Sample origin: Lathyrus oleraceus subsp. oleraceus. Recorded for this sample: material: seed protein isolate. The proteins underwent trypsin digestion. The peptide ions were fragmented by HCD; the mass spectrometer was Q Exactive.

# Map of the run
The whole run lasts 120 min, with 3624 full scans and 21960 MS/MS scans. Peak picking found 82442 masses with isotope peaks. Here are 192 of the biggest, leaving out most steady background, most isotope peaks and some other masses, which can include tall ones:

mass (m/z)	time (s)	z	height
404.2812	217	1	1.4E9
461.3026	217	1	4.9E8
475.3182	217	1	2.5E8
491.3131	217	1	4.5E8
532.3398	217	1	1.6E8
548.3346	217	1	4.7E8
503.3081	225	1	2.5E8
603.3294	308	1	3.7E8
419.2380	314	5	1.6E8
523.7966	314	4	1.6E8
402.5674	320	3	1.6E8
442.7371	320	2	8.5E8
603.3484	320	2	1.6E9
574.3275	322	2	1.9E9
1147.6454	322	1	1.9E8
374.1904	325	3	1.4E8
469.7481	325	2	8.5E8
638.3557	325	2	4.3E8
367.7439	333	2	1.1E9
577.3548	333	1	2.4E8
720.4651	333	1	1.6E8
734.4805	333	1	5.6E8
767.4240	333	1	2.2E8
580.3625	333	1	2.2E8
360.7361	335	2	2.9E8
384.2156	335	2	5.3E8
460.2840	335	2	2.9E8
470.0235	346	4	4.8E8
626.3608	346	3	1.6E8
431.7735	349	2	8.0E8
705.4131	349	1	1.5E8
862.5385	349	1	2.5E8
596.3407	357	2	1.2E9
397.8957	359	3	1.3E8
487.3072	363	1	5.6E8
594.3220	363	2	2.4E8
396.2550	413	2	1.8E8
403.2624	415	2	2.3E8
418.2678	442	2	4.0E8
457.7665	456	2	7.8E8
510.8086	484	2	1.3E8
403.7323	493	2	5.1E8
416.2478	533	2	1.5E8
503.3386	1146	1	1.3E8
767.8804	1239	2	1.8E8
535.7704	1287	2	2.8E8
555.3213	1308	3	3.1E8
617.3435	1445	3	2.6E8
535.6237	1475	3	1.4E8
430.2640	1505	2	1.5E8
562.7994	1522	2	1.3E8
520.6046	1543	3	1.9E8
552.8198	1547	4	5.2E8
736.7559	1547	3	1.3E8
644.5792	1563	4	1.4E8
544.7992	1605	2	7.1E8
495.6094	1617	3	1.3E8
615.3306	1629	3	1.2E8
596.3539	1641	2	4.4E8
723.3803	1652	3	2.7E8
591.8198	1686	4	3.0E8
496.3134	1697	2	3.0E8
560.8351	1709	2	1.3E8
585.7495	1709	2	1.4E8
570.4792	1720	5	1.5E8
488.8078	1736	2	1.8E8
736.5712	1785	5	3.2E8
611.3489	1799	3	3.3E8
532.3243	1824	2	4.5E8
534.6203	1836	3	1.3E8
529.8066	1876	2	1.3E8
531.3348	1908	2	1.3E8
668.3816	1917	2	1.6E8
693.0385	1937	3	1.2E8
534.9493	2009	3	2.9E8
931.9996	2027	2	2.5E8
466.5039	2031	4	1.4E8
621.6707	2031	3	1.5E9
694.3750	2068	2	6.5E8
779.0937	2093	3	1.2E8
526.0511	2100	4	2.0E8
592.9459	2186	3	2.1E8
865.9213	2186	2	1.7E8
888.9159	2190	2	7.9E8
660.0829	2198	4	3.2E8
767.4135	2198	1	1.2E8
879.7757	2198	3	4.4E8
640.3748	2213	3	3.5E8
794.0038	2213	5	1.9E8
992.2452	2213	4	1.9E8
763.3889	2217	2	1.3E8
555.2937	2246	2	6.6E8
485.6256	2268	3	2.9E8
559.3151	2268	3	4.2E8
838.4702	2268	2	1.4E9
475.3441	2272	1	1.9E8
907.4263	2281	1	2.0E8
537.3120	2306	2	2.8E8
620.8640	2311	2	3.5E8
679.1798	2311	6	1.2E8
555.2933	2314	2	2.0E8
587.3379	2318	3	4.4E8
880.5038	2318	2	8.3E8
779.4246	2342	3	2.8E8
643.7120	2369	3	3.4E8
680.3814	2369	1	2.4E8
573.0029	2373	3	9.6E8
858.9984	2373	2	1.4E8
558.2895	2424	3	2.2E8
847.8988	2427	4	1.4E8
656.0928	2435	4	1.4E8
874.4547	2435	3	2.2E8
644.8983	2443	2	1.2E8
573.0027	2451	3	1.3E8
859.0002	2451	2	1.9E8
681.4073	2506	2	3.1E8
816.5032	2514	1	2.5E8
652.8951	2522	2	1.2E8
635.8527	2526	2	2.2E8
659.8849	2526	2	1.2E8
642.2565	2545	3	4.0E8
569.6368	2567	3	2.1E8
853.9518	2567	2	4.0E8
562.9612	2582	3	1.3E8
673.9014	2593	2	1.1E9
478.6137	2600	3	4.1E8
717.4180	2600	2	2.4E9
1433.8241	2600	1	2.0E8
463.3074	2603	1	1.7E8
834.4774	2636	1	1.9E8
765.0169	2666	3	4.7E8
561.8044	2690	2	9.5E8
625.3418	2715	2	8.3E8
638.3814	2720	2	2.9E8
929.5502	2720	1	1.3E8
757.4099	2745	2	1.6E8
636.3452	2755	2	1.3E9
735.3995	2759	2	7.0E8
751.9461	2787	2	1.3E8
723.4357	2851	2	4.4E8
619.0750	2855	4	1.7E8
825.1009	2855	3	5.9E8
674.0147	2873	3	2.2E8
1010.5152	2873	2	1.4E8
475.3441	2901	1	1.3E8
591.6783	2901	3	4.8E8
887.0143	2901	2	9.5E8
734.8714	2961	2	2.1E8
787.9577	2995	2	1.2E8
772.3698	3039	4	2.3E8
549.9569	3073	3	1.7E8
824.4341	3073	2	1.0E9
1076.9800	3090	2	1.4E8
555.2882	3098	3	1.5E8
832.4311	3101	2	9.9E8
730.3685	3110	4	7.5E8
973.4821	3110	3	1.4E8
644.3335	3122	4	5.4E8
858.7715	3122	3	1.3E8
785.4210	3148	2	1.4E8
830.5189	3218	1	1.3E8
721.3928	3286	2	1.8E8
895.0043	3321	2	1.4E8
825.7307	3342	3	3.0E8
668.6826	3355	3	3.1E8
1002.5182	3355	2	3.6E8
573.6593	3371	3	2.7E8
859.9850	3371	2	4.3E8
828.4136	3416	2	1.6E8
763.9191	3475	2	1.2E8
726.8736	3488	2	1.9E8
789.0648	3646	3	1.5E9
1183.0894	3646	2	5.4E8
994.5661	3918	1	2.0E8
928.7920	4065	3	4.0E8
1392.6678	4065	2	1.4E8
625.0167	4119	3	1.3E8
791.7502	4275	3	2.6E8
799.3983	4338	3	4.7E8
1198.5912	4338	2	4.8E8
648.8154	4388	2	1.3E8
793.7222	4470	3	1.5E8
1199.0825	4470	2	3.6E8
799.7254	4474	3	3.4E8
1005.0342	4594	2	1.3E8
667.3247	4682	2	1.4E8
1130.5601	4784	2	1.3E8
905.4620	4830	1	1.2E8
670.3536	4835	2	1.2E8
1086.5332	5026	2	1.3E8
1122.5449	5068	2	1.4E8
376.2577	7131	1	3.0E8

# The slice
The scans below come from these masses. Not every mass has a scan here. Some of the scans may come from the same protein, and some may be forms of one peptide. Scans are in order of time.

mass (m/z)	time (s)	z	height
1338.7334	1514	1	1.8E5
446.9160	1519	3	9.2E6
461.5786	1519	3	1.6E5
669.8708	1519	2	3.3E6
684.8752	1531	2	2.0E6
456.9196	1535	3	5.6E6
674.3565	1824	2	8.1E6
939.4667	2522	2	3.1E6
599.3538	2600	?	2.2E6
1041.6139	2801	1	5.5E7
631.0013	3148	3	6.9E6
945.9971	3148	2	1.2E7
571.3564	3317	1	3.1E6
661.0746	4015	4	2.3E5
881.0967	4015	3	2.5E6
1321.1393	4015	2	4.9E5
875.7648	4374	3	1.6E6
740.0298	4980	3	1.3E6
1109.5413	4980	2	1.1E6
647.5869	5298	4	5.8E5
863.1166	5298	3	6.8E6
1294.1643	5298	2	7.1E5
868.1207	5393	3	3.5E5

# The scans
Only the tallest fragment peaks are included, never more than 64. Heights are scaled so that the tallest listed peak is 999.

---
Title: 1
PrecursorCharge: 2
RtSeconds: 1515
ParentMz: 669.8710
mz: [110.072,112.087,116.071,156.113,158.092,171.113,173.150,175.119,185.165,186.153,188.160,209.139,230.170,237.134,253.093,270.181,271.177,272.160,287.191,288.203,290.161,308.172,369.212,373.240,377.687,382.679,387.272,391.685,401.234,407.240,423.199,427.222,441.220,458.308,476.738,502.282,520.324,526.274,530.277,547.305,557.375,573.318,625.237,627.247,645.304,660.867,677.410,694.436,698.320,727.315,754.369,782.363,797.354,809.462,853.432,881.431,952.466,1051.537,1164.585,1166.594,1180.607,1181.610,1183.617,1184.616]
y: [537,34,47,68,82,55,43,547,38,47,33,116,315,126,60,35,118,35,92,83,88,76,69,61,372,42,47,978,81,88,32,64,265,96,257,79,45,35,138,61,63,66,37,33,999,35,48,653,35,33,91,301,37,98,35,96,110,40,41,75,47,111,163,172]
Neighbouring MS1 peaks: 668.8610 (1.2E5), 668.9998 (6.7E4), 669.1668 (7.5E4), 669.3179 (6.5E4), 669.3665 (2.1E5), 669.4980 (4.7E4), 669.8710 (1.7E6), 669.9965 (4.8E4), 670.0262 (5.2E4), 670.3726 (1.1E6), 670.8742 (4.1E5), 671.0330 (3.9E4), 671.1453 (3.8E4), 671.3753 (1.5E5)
Interpretation: (tmt)-GNEDHVAVIR
Confidence: very strong, 99%
Fragment annotation: b4 645.304 | b5²⁺ 391.685 | y6 694.436 | y1 175.119 | Imm-H 110.072 | intact tag 230.170 | b5 782.363 | b6²⁺ 441.220 | b7²⁺ 476.738 | b3 530.277 | int. HV 237.134 | y2-NH3 271.177 | int. HV-CO 209.139 | b7 952.466 | y7 809.462 | y4 458.308 | b6 881.431 | b1 287.191 | a5 754.369 | int. HVAV 407.240 | y2 288.203 | y1-NH3 158.092 | b2 401.234 | a3 502.282 | int. HVA 308.172 | y5 557.375 | a2 373.240 | int. DH 253.093 | int. VA 171.113 | y6-NH3 677.410 | y3 387.272 | b5-H2O²⁺ 382.679 | b8 1051.537 | b8²⁺ 526.274 | int. VAV 270.181 | precursor-H2O²⁺ 660.867 | a6 853.432 | Imm-R-NH3 112.087 | int. DHVA 423.199

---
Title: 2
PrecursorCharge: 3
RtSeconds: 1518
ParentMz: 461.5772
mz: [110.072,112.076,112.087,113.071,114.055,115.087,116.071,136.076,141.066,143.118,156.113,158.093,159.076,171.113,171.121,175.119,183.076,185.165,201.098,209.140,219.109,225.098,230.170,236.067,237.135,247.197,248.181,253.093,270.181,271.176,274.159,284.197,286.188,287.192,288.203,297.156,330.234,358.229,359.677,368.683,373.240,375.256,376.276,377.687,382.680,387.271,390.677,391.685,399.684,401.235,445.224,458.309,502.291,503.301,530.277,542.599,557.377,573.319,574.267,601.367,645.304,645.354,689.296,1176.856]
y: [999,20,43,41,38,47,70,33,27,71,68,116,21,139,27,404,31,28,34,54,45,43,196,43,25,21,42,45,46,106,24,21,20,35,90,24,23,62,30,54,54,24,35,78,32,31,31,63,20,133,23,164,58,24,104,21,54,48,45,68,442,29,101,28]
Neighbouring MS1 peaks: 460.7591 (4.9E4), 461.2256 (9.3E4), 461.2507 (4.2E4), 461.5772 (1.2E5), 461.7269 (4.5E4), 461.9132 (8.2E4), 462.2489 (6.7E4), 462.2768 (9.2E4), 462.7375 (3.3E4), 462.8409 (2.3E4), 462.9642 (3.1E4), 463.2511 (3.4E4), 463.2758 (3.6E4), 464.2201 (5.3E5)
Interpretation: (tmt)-GNEDHVDVIR
Confidence: strong, 90%
Fragment annotation: Imm-H 110.072 | b4 645.304 | y1 175.119 | intact tag 230.170 | b2 401.235 | y1-NH3 158.093 | y2-NH3 271.176 | b3 530.277 | y2 288.203 | y5 601.367 | b5²⁺ 391.685 | int. HV-CO 209.140 | a2 373.240 | int. DH 253.093 | int. DH-CO 225.098 | Imm-R-NH3 112.087 | b1 287.192 | b5-H2O²⁺ 382.680 | y3 387.271 | int. HV 237.135

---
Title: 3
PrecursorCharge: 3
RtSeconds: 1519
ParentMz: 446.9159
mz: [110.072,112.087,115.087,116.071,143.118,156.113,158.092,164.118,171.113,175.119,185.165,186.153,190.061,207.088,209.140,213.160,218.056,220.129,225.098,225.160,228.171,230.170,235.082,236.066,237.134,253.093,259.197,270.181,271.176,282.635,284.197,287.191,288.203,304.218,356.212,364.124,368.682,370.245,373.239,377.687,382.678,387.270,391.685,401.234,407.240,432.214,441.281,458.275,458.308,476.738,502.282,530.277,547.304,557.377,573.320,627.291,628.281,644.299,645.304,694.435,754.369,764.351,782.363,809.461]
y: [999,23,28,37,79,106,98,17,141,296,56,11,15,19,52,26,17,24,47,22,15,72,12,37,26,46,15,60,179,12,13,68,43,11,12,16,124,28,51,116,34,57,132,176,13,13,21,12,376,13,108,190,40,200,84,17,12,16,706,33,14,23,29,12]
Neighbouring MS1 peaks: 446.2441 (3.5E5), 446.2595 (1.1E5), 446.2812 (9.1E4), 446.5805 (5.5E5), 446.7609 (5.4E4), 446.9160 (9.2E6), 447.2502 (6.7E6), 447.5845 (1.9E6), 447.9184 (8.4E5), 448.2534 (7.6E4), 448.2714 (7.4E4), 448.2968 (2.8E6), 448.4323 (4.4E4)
The same neutral mass as scan 1, at another charge and at about the same time. Recurring here: scan 1's b7²⁺, y1, y2, y3, y4, y5, y6 and y7.
Interpretation: (tmt)-GNEDHVAVIR
Confidence: very strong, 99%
Fragment annotation: Imm-H 110.072 | b4 645.304 | y4 458.308 | y1 175.119 | y5 557.377 | b3 530.277 | y2-NH3 271.176 | b2 401.234 | int. VA 171.113 | b5²⁺ 391.685 | a3 502.282 | y1-NH3 158.092 | int. VA-CO 143.118 | intact tag 230.170 | b1 287.191 | int. VAV 270.181 | y3 387.270 | int. VI-CO 185.165 | int. HV-CO 209.140 | a2 373.239 | int. DH-CO 225.098 | int. DH 253.093 | y2 288.203 | b5-H2O²⁺ 382.678 | y6 694.435 | b5 782.363 | y3-NH3 370.245 | int. VI 213.160 | int. HV 237.134 | Imm-R-NH3 112.087 | b5-H2O 764.351 | y4-NH3 441.281 | b4-H2O 627.291 | a1 259.197 | a5 754.369 | b7²⁺ 476.738 | int. AVI 284.197 | int. HVAV 407.240 | b6-H2O²⁺ 432.214 | y7 809.461 | b4-NH3 628.281

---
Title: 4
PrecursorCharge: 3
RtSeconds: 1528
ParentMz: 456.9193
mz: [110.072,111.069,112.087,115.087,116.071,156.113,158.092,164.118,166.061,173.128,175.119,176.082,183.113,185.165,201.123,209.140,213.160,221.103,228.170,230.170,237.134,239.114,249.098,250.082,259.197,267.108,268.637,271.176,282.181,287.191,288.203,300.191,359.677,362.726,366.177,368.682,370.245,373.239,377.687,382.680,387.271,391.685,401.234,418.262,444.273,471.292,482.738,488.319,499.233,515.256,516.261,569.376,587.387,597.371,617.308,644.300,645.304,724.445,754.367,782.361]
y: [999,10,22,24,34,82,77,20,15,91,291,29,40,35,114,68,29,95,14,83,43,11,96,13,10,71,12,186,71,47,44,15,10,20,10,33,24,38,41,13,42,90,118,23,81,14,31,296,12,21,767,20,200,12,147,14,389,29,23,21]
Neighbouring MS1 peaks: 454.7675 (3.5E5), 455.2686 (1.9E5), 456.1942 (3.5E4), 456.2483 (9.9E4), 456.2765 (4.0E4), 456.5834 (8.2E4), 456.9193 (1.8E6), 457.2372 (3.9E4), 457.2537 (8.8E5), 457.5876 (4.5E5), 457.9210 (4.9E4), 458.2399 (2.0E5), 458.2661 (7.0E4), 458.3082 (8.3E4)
Interpretation: (tmt)-GNDEHVTVIR
Confidence: very strong, 99%
Fragment annotation: Imm-H 110.072 | b3 516.261 | b4 645.304 | y4 488.319 | y1 175.119 | y5 587.387 | y2-NH3 271.176 | a4 617.308 | b2 401.234 | int. VT 201.123 | int. EH-H2O 249.098 | int. VT-CO 173.128 | b5²⁺ 391.685 | intact tag 230.170 | y1-NH3 158.092 | int. EH 267.108 | int. VTV-H2O 282.181 | int. HV-CO 209.140 | b1 287.191 | y2 288.203 | int. HV 237.134 | y3 387.271 | int. VT-H2O 183.113 | a2 373.239 | int. VI-CO 185.165 | b7-H2O²⁺ 482.738 | y6 724.445 | int. VI 213.160 | y3-NH3 370.245 | a5 754.367 | Imm-R-NH3 112.087 | b5 782.361 | y5-H2O 569.376 | y6²⁺ 362.726 | int. VTV 300.191 | y4-NH3 471.292 | b5-H2O²⁺ 382.680 | b3-NH3 499.233 | int. EH-CO 239.114 | a1 259.197 | int. EHV 366.177

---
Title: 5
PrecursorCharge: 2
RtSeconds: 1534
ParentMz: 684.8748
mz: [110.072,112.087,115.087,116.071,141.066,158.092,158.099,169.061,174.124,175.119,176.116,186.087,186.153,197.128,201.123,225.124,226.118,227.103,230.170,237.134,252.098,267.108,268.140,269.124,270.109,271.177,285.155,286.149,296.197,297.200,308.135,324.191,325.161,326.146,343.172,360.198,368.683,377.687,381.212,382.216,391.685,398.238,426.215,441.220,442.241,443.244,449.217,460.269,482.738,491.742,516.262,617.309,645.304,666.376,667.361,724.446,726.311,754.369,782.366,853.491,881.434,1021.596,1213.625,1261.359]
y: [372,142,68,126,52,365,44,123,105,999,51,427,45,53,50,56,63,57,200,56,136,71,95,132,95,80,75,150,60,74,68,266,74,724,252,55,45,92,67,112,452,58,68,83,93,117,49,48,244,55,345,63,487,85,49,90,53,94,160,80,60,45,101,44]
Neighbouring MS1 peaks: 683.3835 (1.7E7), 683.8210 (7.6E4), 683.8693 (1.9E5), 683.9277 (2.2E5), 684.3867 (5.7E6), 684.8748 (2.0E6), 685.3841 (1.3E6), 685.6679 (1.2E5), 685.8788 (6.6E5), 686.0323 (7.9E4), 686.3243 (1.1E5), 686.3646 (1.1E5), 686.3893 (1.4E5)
Same neutral mass as scan 4, at another charge and at about the same time. The peaks in common include scan 4's b3, b4, b5, b5²⁺, y1 and y6.
Interpretation: (tmt)-GNDEHVTVIR
Confidence: very strong, 99%
Fragment annotation: y1 175.119 | b4 645.304 | b5²⁺ 391.685 | Imm-H 110.072 | y1-NH3 158.092 | b3 516.262 | b7-H2O²⁺ 482.738 | intact tag 230.170 | b5 782.366 | Imm-R-NH3 112.087 | a5 754.369 | y6 724.446 | b6²⁺ 441.220 | y7 853.491 | y2-NH3 271.177 | int. EH 267.108 | a4 617.309 | b6 881.434 | int. HV 237.134 | b7²⁺ 491.742 | int. VT 201.123

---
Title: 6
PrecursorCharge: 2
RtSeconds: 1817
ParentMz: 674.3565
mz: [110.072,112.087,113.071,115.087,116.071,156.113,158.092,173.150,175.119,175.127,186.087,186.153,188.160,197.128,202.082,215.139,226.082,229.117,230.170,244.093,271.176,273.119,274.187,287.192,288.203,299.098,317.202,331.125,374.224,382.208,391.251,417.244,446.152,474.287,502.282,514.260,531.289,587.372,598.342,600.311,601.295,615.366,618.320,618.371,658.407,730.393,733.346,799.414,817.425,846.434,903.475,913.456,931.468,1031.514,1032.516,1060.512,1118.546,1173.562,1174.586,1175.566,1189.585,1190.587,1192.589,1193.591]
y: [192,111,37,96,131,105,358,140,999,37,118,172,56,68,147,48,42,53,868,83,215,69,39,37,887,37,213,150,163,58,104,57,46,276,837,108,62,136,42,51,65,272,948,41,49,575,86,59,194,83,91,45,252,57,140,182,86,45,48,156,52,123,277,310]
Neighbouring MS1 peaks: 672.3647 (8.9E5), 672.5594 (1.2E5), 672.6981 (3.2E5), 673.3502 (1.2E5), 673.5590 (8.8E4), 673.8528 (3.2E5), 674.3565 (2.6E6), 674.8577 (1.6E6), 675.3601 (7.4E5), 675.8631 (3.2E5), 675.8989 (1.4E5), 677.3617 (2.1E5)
Interpretation: (tmt)-SGQIDSNELR
Confidence: very strong, 99%
Fragment annotation: y1 175.119 | y5 618.320 | y2 288.203 | intact tag 230.170 | b3 502.282 | b5 730.393 | y1-NH3 158.092 | a3 474.287 | b4 615.366 | b7 931.468 | y2-NH3 271.176 | b1 317.202 | b6 817.425 | b8 1060.512 | b2 374.224 | int. SNE 331.125 | int. SN 202.082 | a8 1032.516 | a4 587.372 | int. GQ 186.087 | Imm-R-NH3 112.087 | y4-NH3 514.260 | a7 903.475 | y6 733.346 | int. NE 244.093 | y7 846.434 | y5-NH3 601.295 | y4 531.289 | b6-H2O 799.414 | y3 417.244 | y9 1031.514 | int. ID 229.117 | y5-H2O 600.311 | int. DSNE 446.152 | b7-H2O 913.456 | b4-NH3 598.342 | int. NE-H2O 226.082

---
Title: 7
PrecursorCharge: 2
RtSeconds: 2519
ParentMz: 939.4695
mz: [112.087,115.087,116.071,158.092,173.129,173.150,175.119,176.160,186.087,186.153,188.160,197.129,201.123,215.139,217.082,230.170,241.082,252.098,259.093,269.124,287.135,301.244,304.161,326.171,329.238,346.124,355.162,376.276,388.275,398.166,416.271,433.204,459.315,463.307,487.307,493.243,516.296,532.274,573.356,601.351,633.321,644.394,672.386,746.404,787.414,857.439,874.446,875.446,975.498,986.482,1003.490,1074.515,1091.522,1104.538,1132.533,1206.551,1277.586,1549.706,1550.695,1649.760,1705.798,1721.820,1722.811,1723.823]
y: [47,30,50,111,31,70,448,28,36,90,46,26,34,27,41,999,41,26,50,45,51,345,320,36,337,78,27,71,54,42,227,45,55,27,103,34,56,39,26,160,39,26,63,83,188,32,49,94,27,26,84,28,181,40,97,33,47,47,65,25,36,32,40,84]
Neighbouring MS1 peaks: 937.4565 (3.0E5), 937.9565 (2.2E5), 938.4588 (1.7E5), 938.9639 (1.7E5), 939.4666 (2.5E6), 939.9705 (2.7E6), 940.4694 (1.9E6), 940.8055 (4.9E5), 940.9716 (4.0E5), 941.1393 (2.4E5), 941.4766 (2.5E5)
Interpretation: (tmt)-VSANADSEELTVEER
Confidence: very strong, 99%
Fragment annotation: intact tag 230.170 | y1 175.119 | a1 301.244 | b1 329.238 | y2 304.161 | b2 416.271 | b6 787.414 | y9 1091.522 | b4 601.351 | y1-NH3 158.092 | b3 487.307 | b9 1132.533 | y7 875.446 | b8 1003.490 | y6 746.404 | int. SEE 346.124 | b5 672.386 | a3 459.315 | a2 388.275 | y2-NH3 287.135 | int. EE 259.093 | b7 874.446 | Imm-R-NH3 112.087 | y14 1549.706 | y11 1277.586 | y3 433.204 | int. SE 217.082 | int. EE-H2O 241.082 | a9 1104.538 | y4 532.274 | y5 633.321 | int. AN 186.087 | int. TV 201.123 | y10 1206.551 | y7-H2O 857.439 | int. TV-CO 173.129 | a8 975.498 | int. LT 215.139 | a4 573.356 | a5 644.394 | int. LT-H2O 197.129

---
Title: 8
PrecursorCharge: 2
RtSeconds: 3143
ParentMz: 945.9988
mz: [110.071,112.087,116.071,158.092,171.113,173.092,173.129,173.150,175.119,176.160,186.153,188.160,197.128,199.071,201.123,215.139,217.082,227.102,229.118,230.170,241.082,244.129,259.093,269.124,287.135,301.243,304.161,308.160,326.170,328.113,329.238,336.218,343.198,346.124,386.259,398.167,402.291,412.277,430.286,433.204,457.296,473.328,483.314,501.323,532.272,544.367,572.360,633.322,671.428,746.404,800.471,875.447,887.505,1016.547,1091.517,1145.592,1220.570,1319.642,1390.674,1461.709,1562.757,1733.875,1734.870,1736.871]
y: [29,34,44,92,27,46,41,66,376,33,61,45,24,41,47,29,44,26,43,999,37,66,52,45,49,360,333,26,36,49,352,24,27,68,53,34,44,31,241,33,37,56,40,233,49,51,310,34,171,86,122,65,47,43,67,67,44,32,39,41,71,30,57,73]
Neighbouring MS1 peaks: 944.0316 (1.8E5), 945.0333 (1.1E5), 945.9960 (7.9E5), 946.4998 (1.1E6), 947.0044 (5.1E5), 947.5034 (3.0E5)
Interpretation: (tmt)-VTAAVESEELTVEER
Confidence: very strong, 99%
Fragment annotation: intact tag 230.170 | y1 175.119 | a1 301.243 | b1 329.238 | y2 304.161 | b4 572.360 | b2 430.286 | b3 501.323 | b5 671.428 | b6 800.471 | y1-NH3 158.092 | y6 746.404 | y14 1562.757 | int. ESE 346.124 | y9 1091.517 | b9 1145.592 | int. TAA 244.129 | y7 875.447 | a3 473.328 | int. EE 259.093 | a4 544.367 | y2-NH3 287.135 | y4 532.272 | int. ESE-H2O 328.113 | b7 887.505 | int. TV 201.123 | int. TA 173.092 | a2 402.291 | y10 1220.570 | int. ES 217.082 | int. VE 229.118 | b8 1016.547 | y13 1461.709 | int. ES-H2O 199.071 | int. TV-CO 173.129 | b3-H2O 483.314 | y12 1390.674 | int. EE-H2O 241.082 | Imm-R-NH3 112.087 | y5 633.322 | y3 433.204 | y11 1319.642 | b2-H2O 412.277 | int. LT 215.139 | int. AV 171.113 | int. TAAV 343.198 | int. LT-H2O 197.128

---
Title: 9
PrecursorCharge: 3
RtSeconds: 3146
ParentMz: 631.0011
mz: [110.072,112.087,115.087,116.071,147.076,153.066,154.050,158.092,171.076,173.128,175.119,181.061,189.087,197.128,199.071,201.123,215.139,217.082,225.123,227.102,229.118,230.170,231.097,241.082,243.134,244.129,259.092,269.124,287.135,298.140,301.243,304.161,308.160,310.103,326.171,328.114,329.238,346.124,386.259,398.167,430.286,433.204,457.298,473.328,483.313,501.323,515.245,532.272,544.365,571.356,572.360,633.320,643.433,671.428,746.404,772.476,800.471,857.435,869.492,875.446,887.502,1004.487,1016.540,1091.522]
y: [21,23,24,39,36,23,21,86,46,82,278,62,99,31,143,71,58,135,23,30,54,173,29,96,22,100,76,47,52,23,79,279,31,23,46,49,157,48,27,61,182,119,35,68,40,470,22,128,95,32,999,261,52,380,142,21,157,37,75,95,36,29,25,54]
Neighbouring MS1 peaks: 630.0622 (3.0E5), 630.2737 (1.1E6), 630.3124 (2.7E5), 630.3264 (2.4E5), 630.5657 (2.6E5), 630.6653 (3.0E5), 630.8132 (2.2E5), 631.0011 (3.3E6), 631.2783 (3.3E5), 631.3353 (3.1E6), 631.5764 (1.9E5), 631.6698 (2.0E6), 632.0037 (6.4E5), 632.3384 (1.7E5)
The same neutral mass as scan 8, at another charge and at about the same time. Shared peaks include that scan's y1, y2, y3, y4, y5, y6, y7 and y9.
Interpretation: (tmt)-VTAAVESEELTVEER
Confidence: very strong, 99%
Fragment annotation: b4 572.360 | b3 501.323 | b5 671.428 | y2 304.161 | y1 175.119 | y5 633.320 | b2 430.286 | intact tag 230.170 | b6 800.471 | b1 329.238 | int. ES-H2O 199.071 | y6 746.404 | int. ES 217.082 | y4 532.272 | y3 433.204 | int. TAA 244.129 | int. ES-CO 189.087 | int. EE-H2O 241.082 | y7 875.446 | a4 544.365 | y1-NH3 158.092 | int. TV-CO 173.128 | a1 301.243 | int. EE 259.092 | b7-H2O 869.492 | int. TV 201.123 | a3 473.328 | int. LT 215.139 | int. VE 229.118 | y9 1091.522 | y2-NH3 287.135 | a5 643.433 | int. ESE-H2O 328.114 | int. ESE 346.124 | b3-H2O 483.313 | y7-H2O 857.435 | b7 887.502 | int. LT-H2O 197.128 | y5-H2O²⁺ 308.160 | y8 1004.487 | int. EE-CO 231.097 | b8 1016.540 | Imm-R-NH3 112.087 | int. EL-H2O 225.123 | y4-NH3 515.245 | int. EL 243.134 | a6 772.476

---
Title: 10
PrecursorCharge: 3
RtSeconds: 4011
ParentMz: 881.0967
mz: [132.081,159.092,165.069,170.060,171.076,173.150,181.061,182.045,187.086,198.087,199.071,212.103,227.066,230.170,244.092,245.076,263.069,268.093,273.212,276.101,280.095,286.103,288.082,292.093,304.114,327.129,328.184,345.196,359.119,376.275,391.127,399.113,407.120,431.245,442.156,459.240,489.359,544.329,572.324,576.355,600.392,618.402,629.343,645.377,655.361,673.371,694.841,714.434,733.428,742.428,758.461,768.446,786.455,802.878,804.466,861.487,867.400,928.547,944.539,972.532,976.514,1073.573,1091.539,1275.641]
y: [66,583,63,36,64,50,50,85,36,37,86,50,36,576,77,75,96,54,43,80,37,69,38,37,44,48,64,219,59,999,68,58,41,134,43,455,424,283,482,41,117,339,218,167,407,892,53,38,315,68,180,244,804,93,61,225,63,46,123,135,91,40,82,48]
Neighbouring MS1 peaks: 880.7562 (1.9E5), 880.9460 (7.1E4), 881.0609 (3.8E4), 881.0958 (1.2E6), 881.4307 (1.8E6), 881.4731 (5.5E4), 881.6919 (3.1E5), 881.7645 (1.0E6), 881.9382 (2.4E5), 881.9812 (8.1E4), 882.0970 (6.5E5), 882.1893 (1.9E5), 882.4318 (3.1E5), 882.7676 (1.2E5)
Interpretation: (tmt)-DNLTLWTSDM(ox)QDDGADEIK(tmt)
Confidence: very strong, 99%
Fragment annotation: y1 376.275 | b4 673.371 | b5 786.455 | Imm-W 159.092 | intact tag 230.170 | b3 572.324 | b2 459.240 | y2 489.359 | b4-H2O 655.361 | y3 618.402 | y4 733.428 | a3 544.329 | b5-H2O 768.446 | y6 861.487 | b1 345.196 | a5 758.461 | a4 645.377 | b6 972.532 | y6²⁺ 431.245 | a6 944.539 | y3-H2O 600.392 | int. DM(ox) 263.069 | y7 976.514 | y8 1091.539 | int. M(ox)Q 276.101 | int. QD 244.092 | int. DE 245.076 | int. TSD-H2O 286.103 | int. DM(ox)Q 391.127 | y5 804.466 | int. QDD 359.119 | b9 1275.641 | int. TSD 304.114 | b7 1073.573 | int. DDG 288.082 | int. DE-H2O 227.066

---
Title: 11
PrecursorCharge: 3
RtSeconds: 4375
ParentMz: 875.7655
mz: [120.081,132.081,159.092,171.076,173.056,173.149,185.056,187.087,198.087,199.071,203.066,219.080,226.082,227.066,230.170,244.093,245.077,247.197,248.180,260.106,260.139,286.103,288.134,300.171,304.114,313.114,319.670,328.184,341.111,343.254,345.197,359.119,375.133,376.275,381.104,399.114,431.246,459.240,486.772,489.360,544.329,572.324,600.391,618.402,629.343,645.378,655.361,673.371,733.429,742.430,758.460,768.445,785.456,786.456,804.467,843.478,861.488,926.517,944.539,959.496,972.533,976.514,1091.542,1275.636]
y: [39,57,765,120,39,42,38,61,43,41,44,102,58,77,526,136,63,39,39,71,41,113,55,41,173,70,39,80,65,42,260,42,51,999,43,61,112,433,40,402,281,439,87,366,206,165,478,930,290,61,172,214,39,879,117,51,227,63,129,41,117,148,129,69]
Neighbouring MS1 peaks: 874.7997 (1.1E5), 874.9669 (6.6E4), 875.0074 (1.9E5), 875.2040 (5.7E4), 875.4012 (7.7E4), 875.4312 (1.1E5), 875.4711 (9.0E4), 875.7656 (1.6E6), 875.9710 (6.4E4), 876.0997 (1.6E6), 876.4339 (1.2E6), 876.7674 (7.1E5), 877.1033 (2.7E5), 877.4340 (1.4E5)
Compared with scan 10, the neutral mass is about 15.99 Da lighter. Shared peaks include scan 10's y2, y3, y4, y5, y6, y6²⁺, y7 and y8.
Interpretation: (tmt)-DNLTLWTSDMQDDGADEIK(tmt)
Confidence: very strong, 99%
Fragment annotation: y1 376.275 | b4 673.371 | b5 786.456 | Imm-W 159.092 | intact tag 230.170 | b4-H2O 655.361 | b3 572.324 | b2 459.240 | y2 489.360 | y3 618.402 | y4 733.429 | a3 544.329 | b1 345.197 | y6 861.488 | b5-H2O 768.445 | int. TSD 304.114 | a5 758.460 | a4 645.378 | y7 976.514 | int. QD 244.093 | y8 1091.542 | a6 944.539 | b6 972.533 | y5 804.467 | int. TSD-H2O 286.103 | y6²⁺ 431.246 | y3-H2O 600.391 | int. DE-H2O 227.066 | int. MQ 260.106 | b9 1275.636 | int. DE 245.077 | int. WT 288.134 | y6-H2O 843.478 | int. DMQ 375.133 | int. SD 203.066 | int. QDD 359.119 | int. WT-CO 260.139 | y7-NH3 959.496 | int. LW 300.171 | int. DG 173.056 | int. SD-H2O 185.056

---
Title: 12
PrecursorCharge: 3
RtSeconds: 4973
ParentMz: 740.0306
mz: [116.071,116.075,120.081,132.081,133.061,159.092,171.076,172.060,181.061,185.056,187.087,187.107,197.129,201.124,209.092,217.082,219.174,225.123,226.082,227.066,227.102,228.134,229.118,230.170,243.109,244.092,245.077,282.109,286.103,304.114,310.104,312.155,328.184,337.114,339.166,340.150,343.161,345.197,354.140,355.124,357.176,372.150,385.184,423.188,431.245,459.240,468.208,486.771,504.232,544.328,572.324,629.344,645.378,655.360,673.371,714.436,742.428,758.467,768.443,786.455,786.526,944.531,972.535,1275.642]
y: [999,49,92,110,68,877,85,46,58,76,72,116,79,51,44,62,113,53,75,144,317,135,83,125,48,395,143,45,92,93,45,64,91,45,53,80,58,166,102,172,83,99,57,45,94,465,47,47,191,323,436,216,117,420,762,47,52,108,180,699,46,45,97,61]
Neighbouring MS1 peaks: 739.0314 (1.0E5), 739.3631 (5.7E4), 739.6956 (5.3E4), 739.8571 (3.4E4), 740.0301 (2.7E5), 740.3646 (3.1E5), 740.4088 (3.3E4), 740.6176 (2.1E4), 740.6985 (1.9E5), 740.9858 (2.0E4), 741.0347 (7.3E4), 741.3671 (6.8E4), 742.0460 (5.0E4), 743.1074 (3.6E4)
Interpretation: (tmt)-DNLTLWTSDVQDQLDEP
Confidence: very strong, 99%
Fragment annotation: y1 116.071 | Imm-W 159.092 | b4 673.371 | b5 786.455 | b2 459.240 | b3 572.324 | b4-H2O 655.360 | int. QD 244.092 | a3 544.328 | y2-H2O 227.102 | b5-H2O 768.443 | b1 345.197 | int. DE-H2O 227.066 | int. DE 245.077 | int. NL 228.134 | intact tag 230.170 | a4 645.378 | int. QDQ 372.150 | b6 972.535 | a2 431.245 | int. TSD 304.114 | int. TSD-H2O 286.103 | int. LD 229.118 | int. DQL 357.176 | int. DE-CO 217.082 | b9 1275.642 | int. DVQ 343.161 | int. LD-CO 201.124

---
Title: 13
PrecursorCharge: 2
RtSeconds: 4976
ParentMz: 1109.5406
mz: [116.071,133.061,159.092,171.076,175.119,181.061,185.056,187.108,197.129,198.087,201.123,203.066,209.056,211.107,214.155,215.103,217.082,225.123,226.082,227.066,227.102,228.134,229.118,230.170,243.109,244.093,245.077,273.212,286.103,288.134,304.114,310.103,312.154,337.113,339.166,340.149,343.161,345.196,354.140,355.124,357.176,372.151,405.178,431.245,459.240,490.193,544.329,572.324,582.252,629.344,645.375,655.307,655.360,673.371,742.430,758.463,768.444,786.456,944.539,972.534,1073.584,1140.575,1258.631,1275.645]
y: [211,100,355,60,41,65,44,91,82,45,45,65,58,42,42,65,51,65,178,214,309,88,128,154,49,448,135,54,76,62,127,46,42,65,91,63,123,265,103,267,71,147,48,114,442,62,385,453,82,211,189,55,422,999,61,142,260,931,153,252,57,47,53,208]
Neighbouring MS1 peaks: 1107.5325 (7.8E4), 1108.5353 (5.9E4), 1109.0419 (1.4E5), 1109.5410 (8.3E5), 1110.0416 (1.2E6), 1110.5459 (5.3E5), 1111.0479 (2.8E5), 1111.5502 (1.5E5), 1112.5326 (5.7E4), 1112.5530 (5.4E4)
Same neutral mass as scan 12, at another charge and at about the same time. The peaks in common include that scan's b1, b2, b3, b4, b5, b6, b9 and y1.
Interpretation: (tmt)-DNLTLWTSDVQDQLDEP
Confidence: very strong, 99%
Fragment annotation: b4 673.371 | b5 786.456 | b3 572.324 | int. QD 244.093 | b2 459.240 | b4-H2O 655.360 | a3 544.329 | Imm-W 159.092 | y2-H2O 227.102 | b1 345.196 | b5-H2O 768.444 | b6 972.534 | int. DE-H2O 227.066 | y1 116.071 | b9 1275.645 | a4 645.375 | intact tag 230.170 | a6 944.539 | int. QDQ 372.151 | a5 758.463 | int. DE 245.077 | int. LD 229.118 | int. TSD 304.114 | int. DVQ 343.161 | a2 431.245 | int. DV-CO 187.108 | int. NL 228.134 | int. TSD-H2O 286.103 | int. DQL 357.176 | int. SD 203.066 | int. DV 215.103 | int. WTSD 490.193 | int. WT 288.134 | b7 1073.584 | int. DE-CO 217.082 | int. LD-CO 201.123 | int. SD-H2O 185.056

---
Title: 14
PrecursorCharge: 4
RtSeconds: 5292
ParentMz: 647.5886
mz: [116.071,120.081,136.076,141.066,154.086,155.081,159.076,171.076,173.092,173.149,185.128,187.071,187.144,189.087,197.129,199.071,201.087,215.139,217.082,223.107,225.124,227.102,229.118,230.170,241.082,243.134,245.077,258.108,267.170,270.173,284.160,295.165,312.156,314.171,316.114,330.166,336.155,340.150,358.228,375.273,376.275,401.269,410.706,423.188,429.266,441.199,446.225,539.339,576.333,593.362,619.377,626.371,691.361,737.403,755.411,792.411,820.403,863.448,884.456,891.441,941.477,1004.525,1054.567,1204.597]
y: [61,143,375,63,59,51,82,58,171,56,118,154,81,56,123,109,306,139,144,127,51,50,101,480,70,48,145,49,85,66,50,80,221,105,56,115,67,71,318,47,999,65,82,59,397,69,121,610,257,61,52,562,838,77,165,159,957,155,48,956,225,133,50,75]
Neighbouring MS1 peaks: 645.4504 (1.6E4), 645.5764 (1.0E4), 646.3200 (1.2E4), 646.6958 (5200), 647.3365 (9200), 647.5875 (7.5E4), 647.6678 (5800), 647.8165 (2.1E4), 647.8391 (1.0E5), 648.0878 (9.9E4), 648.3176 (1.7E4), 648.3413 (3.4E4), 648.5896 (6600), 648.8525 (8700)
Interpretation: (tmt)-QAFDEAIAELDTLGEESYK(tmt)
Confidence: very strong, 99%
Fragment annotation: y1 376.275 | b5 820.403 | b6 891.441 | b4 691.361 | y2 539.339 | y3 626.371 | intact tag 230.170 | b2 429.266 | Imm-Y 136.076 | b1 358.228 | int. EA 201.087 | b3 576.333 | y6 941.477 | int. LDT-H2O 312.156 | int. EA-CO 173.092 | y4 755.411 | y12²⁺ 792.411 | a6 863.448 | int. GE 187.071 | int. DE 245.077 | int. DT 217.082 | Imm-F 120.081 | int. TL 215.139 | b7 1004.525 | int. TL-H2O 197.129 | int. AI 185.128 | int. LDT 330.166 | int. DT-H2O 199.071 | int. EAI 314.171 | int. LD 229.118 | int. GE-CO 159.076 | int. TL-CO 187.144 | y4-H2O 737.403 | b9 1204.597 | y2²⁺ 270.173 | a2 401.269 | int. DT-CO 189.087 | int. DEA 316.114 | int. EL-H2O 225.124 | y7 1054.567 | y5 884.456 | int. EL 243.134

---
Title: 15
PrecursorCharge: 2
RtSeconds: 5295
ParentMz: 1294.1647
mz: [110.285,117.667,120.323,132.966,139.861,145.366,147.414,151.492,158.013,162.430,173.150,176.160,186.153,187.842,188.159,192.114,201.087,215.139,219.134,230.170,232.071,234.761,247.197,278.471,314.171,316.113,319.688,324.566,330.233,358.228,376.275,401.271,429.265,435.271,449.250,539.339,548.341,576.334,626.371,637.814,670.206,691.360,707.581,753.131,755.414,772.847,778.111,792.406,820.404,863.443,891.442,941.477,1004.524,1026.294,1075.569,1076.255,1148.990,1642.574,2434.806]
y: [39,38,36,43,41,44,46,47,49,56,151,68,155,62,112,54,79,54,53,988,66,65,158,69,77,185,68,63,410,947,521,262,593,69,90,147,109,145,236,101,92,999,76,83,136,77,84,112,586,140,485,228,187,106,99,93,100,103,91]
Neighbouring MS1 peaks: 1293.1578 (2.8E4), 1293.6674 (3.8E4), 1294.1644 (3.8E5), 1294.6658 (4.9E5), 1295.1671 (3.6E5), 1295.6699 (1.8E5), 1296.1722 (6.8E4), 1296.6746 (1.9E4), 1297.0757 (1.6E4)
Same neutral mass as scan 14, in a different charge state and at about the same time. Shared peaks include that scan's b6, b7, y1, y2, y3, y4, y6 and y12²⁺.
Interpretation: (tmt)-QAFDEAIAELDTLGEESYK(tmt)
Confidence: very strong, 99%
Fragment annotation: b4 691.360 | intact tag 230.170 | b1 358.228 | b2 429.265 | b5 820.404 | y1 376.275 | b6 891.442 | a1 330.233 | a2 401.271 | y3 626.371 | y6 941.477 | b7 1004.524 | int. DEA 316.113 | y2 539.339 | b3 576.334 | a6 863.443 | y4 755.414 | y12²⁺ 792.406 | a3 548.341 | b8 1075.569 | int. EA 201.087 | int. EAI 314.171 | int. TL 215.139

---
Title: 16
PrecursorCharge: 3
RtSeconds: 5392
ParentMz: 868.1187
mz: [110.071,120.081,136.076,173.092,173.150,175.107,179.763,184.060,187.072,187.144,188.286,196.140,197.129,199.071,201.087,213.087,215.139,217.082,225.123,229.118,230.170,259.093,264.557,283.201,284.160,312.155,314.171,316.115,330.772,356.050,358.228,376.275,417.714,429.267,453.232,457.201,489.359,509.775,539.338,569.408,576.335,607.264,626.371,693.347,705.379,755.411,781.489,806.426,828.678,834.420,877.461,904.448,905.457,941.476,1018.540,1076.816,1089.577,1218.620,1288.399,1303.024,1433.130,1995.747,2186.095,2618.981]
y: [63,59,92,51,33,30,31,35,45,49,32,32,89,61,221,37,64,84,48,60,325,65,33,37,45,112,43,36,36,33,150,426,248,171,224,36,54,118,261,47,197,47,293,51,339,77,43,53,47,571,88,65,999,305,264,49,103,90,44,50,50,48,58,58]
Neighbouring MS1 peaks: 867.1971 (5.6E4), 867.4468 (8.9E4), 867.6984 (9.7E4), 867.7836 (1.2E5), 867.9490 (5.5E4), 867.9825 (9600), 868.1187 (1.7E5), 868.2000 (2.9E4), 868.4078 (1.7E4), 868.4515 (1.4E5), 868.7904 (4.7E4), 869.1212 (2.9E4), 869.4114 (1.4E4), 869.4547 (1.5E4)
Interpretation: (tmt)-QAFEEAIAELDTLGEESYK(tmt) with an M+1 precursor
Confidence: very strong, 99%
Fragment annotation: b6 905.457 | b5 834.420 | y1 376.275 | b4 705.379 | intact tag 230.170 | y6 941.476 | y3 626.371 | b7 1018.540 | y2 539.338 | int. EA 201.087 | b3 576.335 | b2 429.267 | b1 358.228 | b8 1089.577 | Imm-Y 136.076 | b9 1218.620 | int. TL-H2O 197.129 | a6 877.461 | int. DT 217.082 | y4 755.411 | int. EE 259.093 | int. TL 215.139 | int. DT-H2O 199.071 | int. LD 229.118 | Imm-F 120.081 | a5 806.426 | int. EA-CO 173.092 | int. TL-CO 187.144 | int. GE 187.072 | int. EAI 314.171 | int. GEE 316.115

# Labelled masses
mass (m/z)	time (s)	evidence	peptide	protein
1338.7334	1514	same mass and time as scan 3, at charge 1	(tmt)-GNEDHVAVIR	14-3-3-like protein (P46266)
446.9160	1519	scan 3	(tmt)-GNEDHVAVIR	14-3-3-like protein (P46266)
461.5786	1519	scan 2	(tmt)-GNEDHVDVIR	a variant or close relative of 14-3-3-like protein (P46266)
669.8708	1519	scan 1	(tmt)-GNEDHVAVIR	14-3-3-like protein (P46266)
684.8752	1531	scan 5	(tmt)-GNDEHVTVIR	a variant or close relative of 14-3-3-like protein (P46266)
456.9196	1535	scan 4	(tmt)-GNDEHVTVIR	a variant or close relative of 14-3-3-like protein (P46266)
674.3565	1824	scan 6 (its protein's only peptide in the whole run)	(tmt)-SGQIDSNELR	EF-hand domain-containing protein (A0A9D4W9P4) (rests on one peptide)
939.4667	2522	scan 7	(tmt)-VSANADSEELTVEER	14-3-3-like protein (P46266)
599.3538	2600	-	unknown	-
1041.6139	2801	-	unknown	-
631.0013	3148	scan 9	(tmt)-VTAAVESEELTVEER	a variant or close relative of 14-3-3-like protein (P46266)
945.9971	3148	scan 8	(tmt)-VTAAVESEELTVEER	a variant or close relative of 14-3-3-like protein (P46266)
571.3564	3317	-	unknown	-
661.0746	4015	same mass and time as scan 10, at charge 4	(tmt)-DNLTLWTSDM(ox)QDDGADEIK(tmt)	14-3-3-like protein (P46266)
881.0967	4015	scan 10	(tmt)-DNLTLWTSDM(ox)QDDGADEIK(tmt)	14-3-3-like protein (P46266)
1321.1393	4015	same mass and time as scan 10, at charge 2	(tmt)-DNLTLWTSDM(ox)QDDGADEIK(tmt)	14-3-3-like protein (P46266)
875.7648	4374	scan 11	(tmt)-DNLTLWTSDMQDDGADEIK(tmt)	14-3-3-like protein (P46266)
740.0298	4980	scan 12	(tmt)-DNLTLWTSDVQDQLDEP	a variant or close relative of 14-3-3-like protein (P46266)
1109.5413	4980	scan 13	(tmt)-DNLTLWTSDVQDQLDEP	a variant or close relative of 14-3-3-like protein (P46266)
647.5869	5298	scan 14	(tmt)-QAFDEAIAELDTLGEESYK(tmt)	14-3-3-like protein (P46266)
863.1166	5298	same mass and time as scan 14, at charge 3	(tmt)-QAFDEAIAELDTLGEESYK(tmt)	14-3-3-like protein (P46266)
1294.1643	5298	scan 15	(tmt)-QAFDEAIAELDTLGEESYK(tmt)	14-3-3-like protein (P46266)
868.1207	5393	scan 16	(tmt)-QAFEEAIAELDTLGEESYK(tmt) with an M+1 precursor	a variant or close relative of 14-3-3-like protein (P46266)

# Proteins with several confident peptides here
- Scans 1, 2, 3, 4, 5, 7, 8, 9, 10, 11, 12, 13, 14, 15 and 16: 9 peptides of 14-3-3-like protein (P46266) or of its close relatives.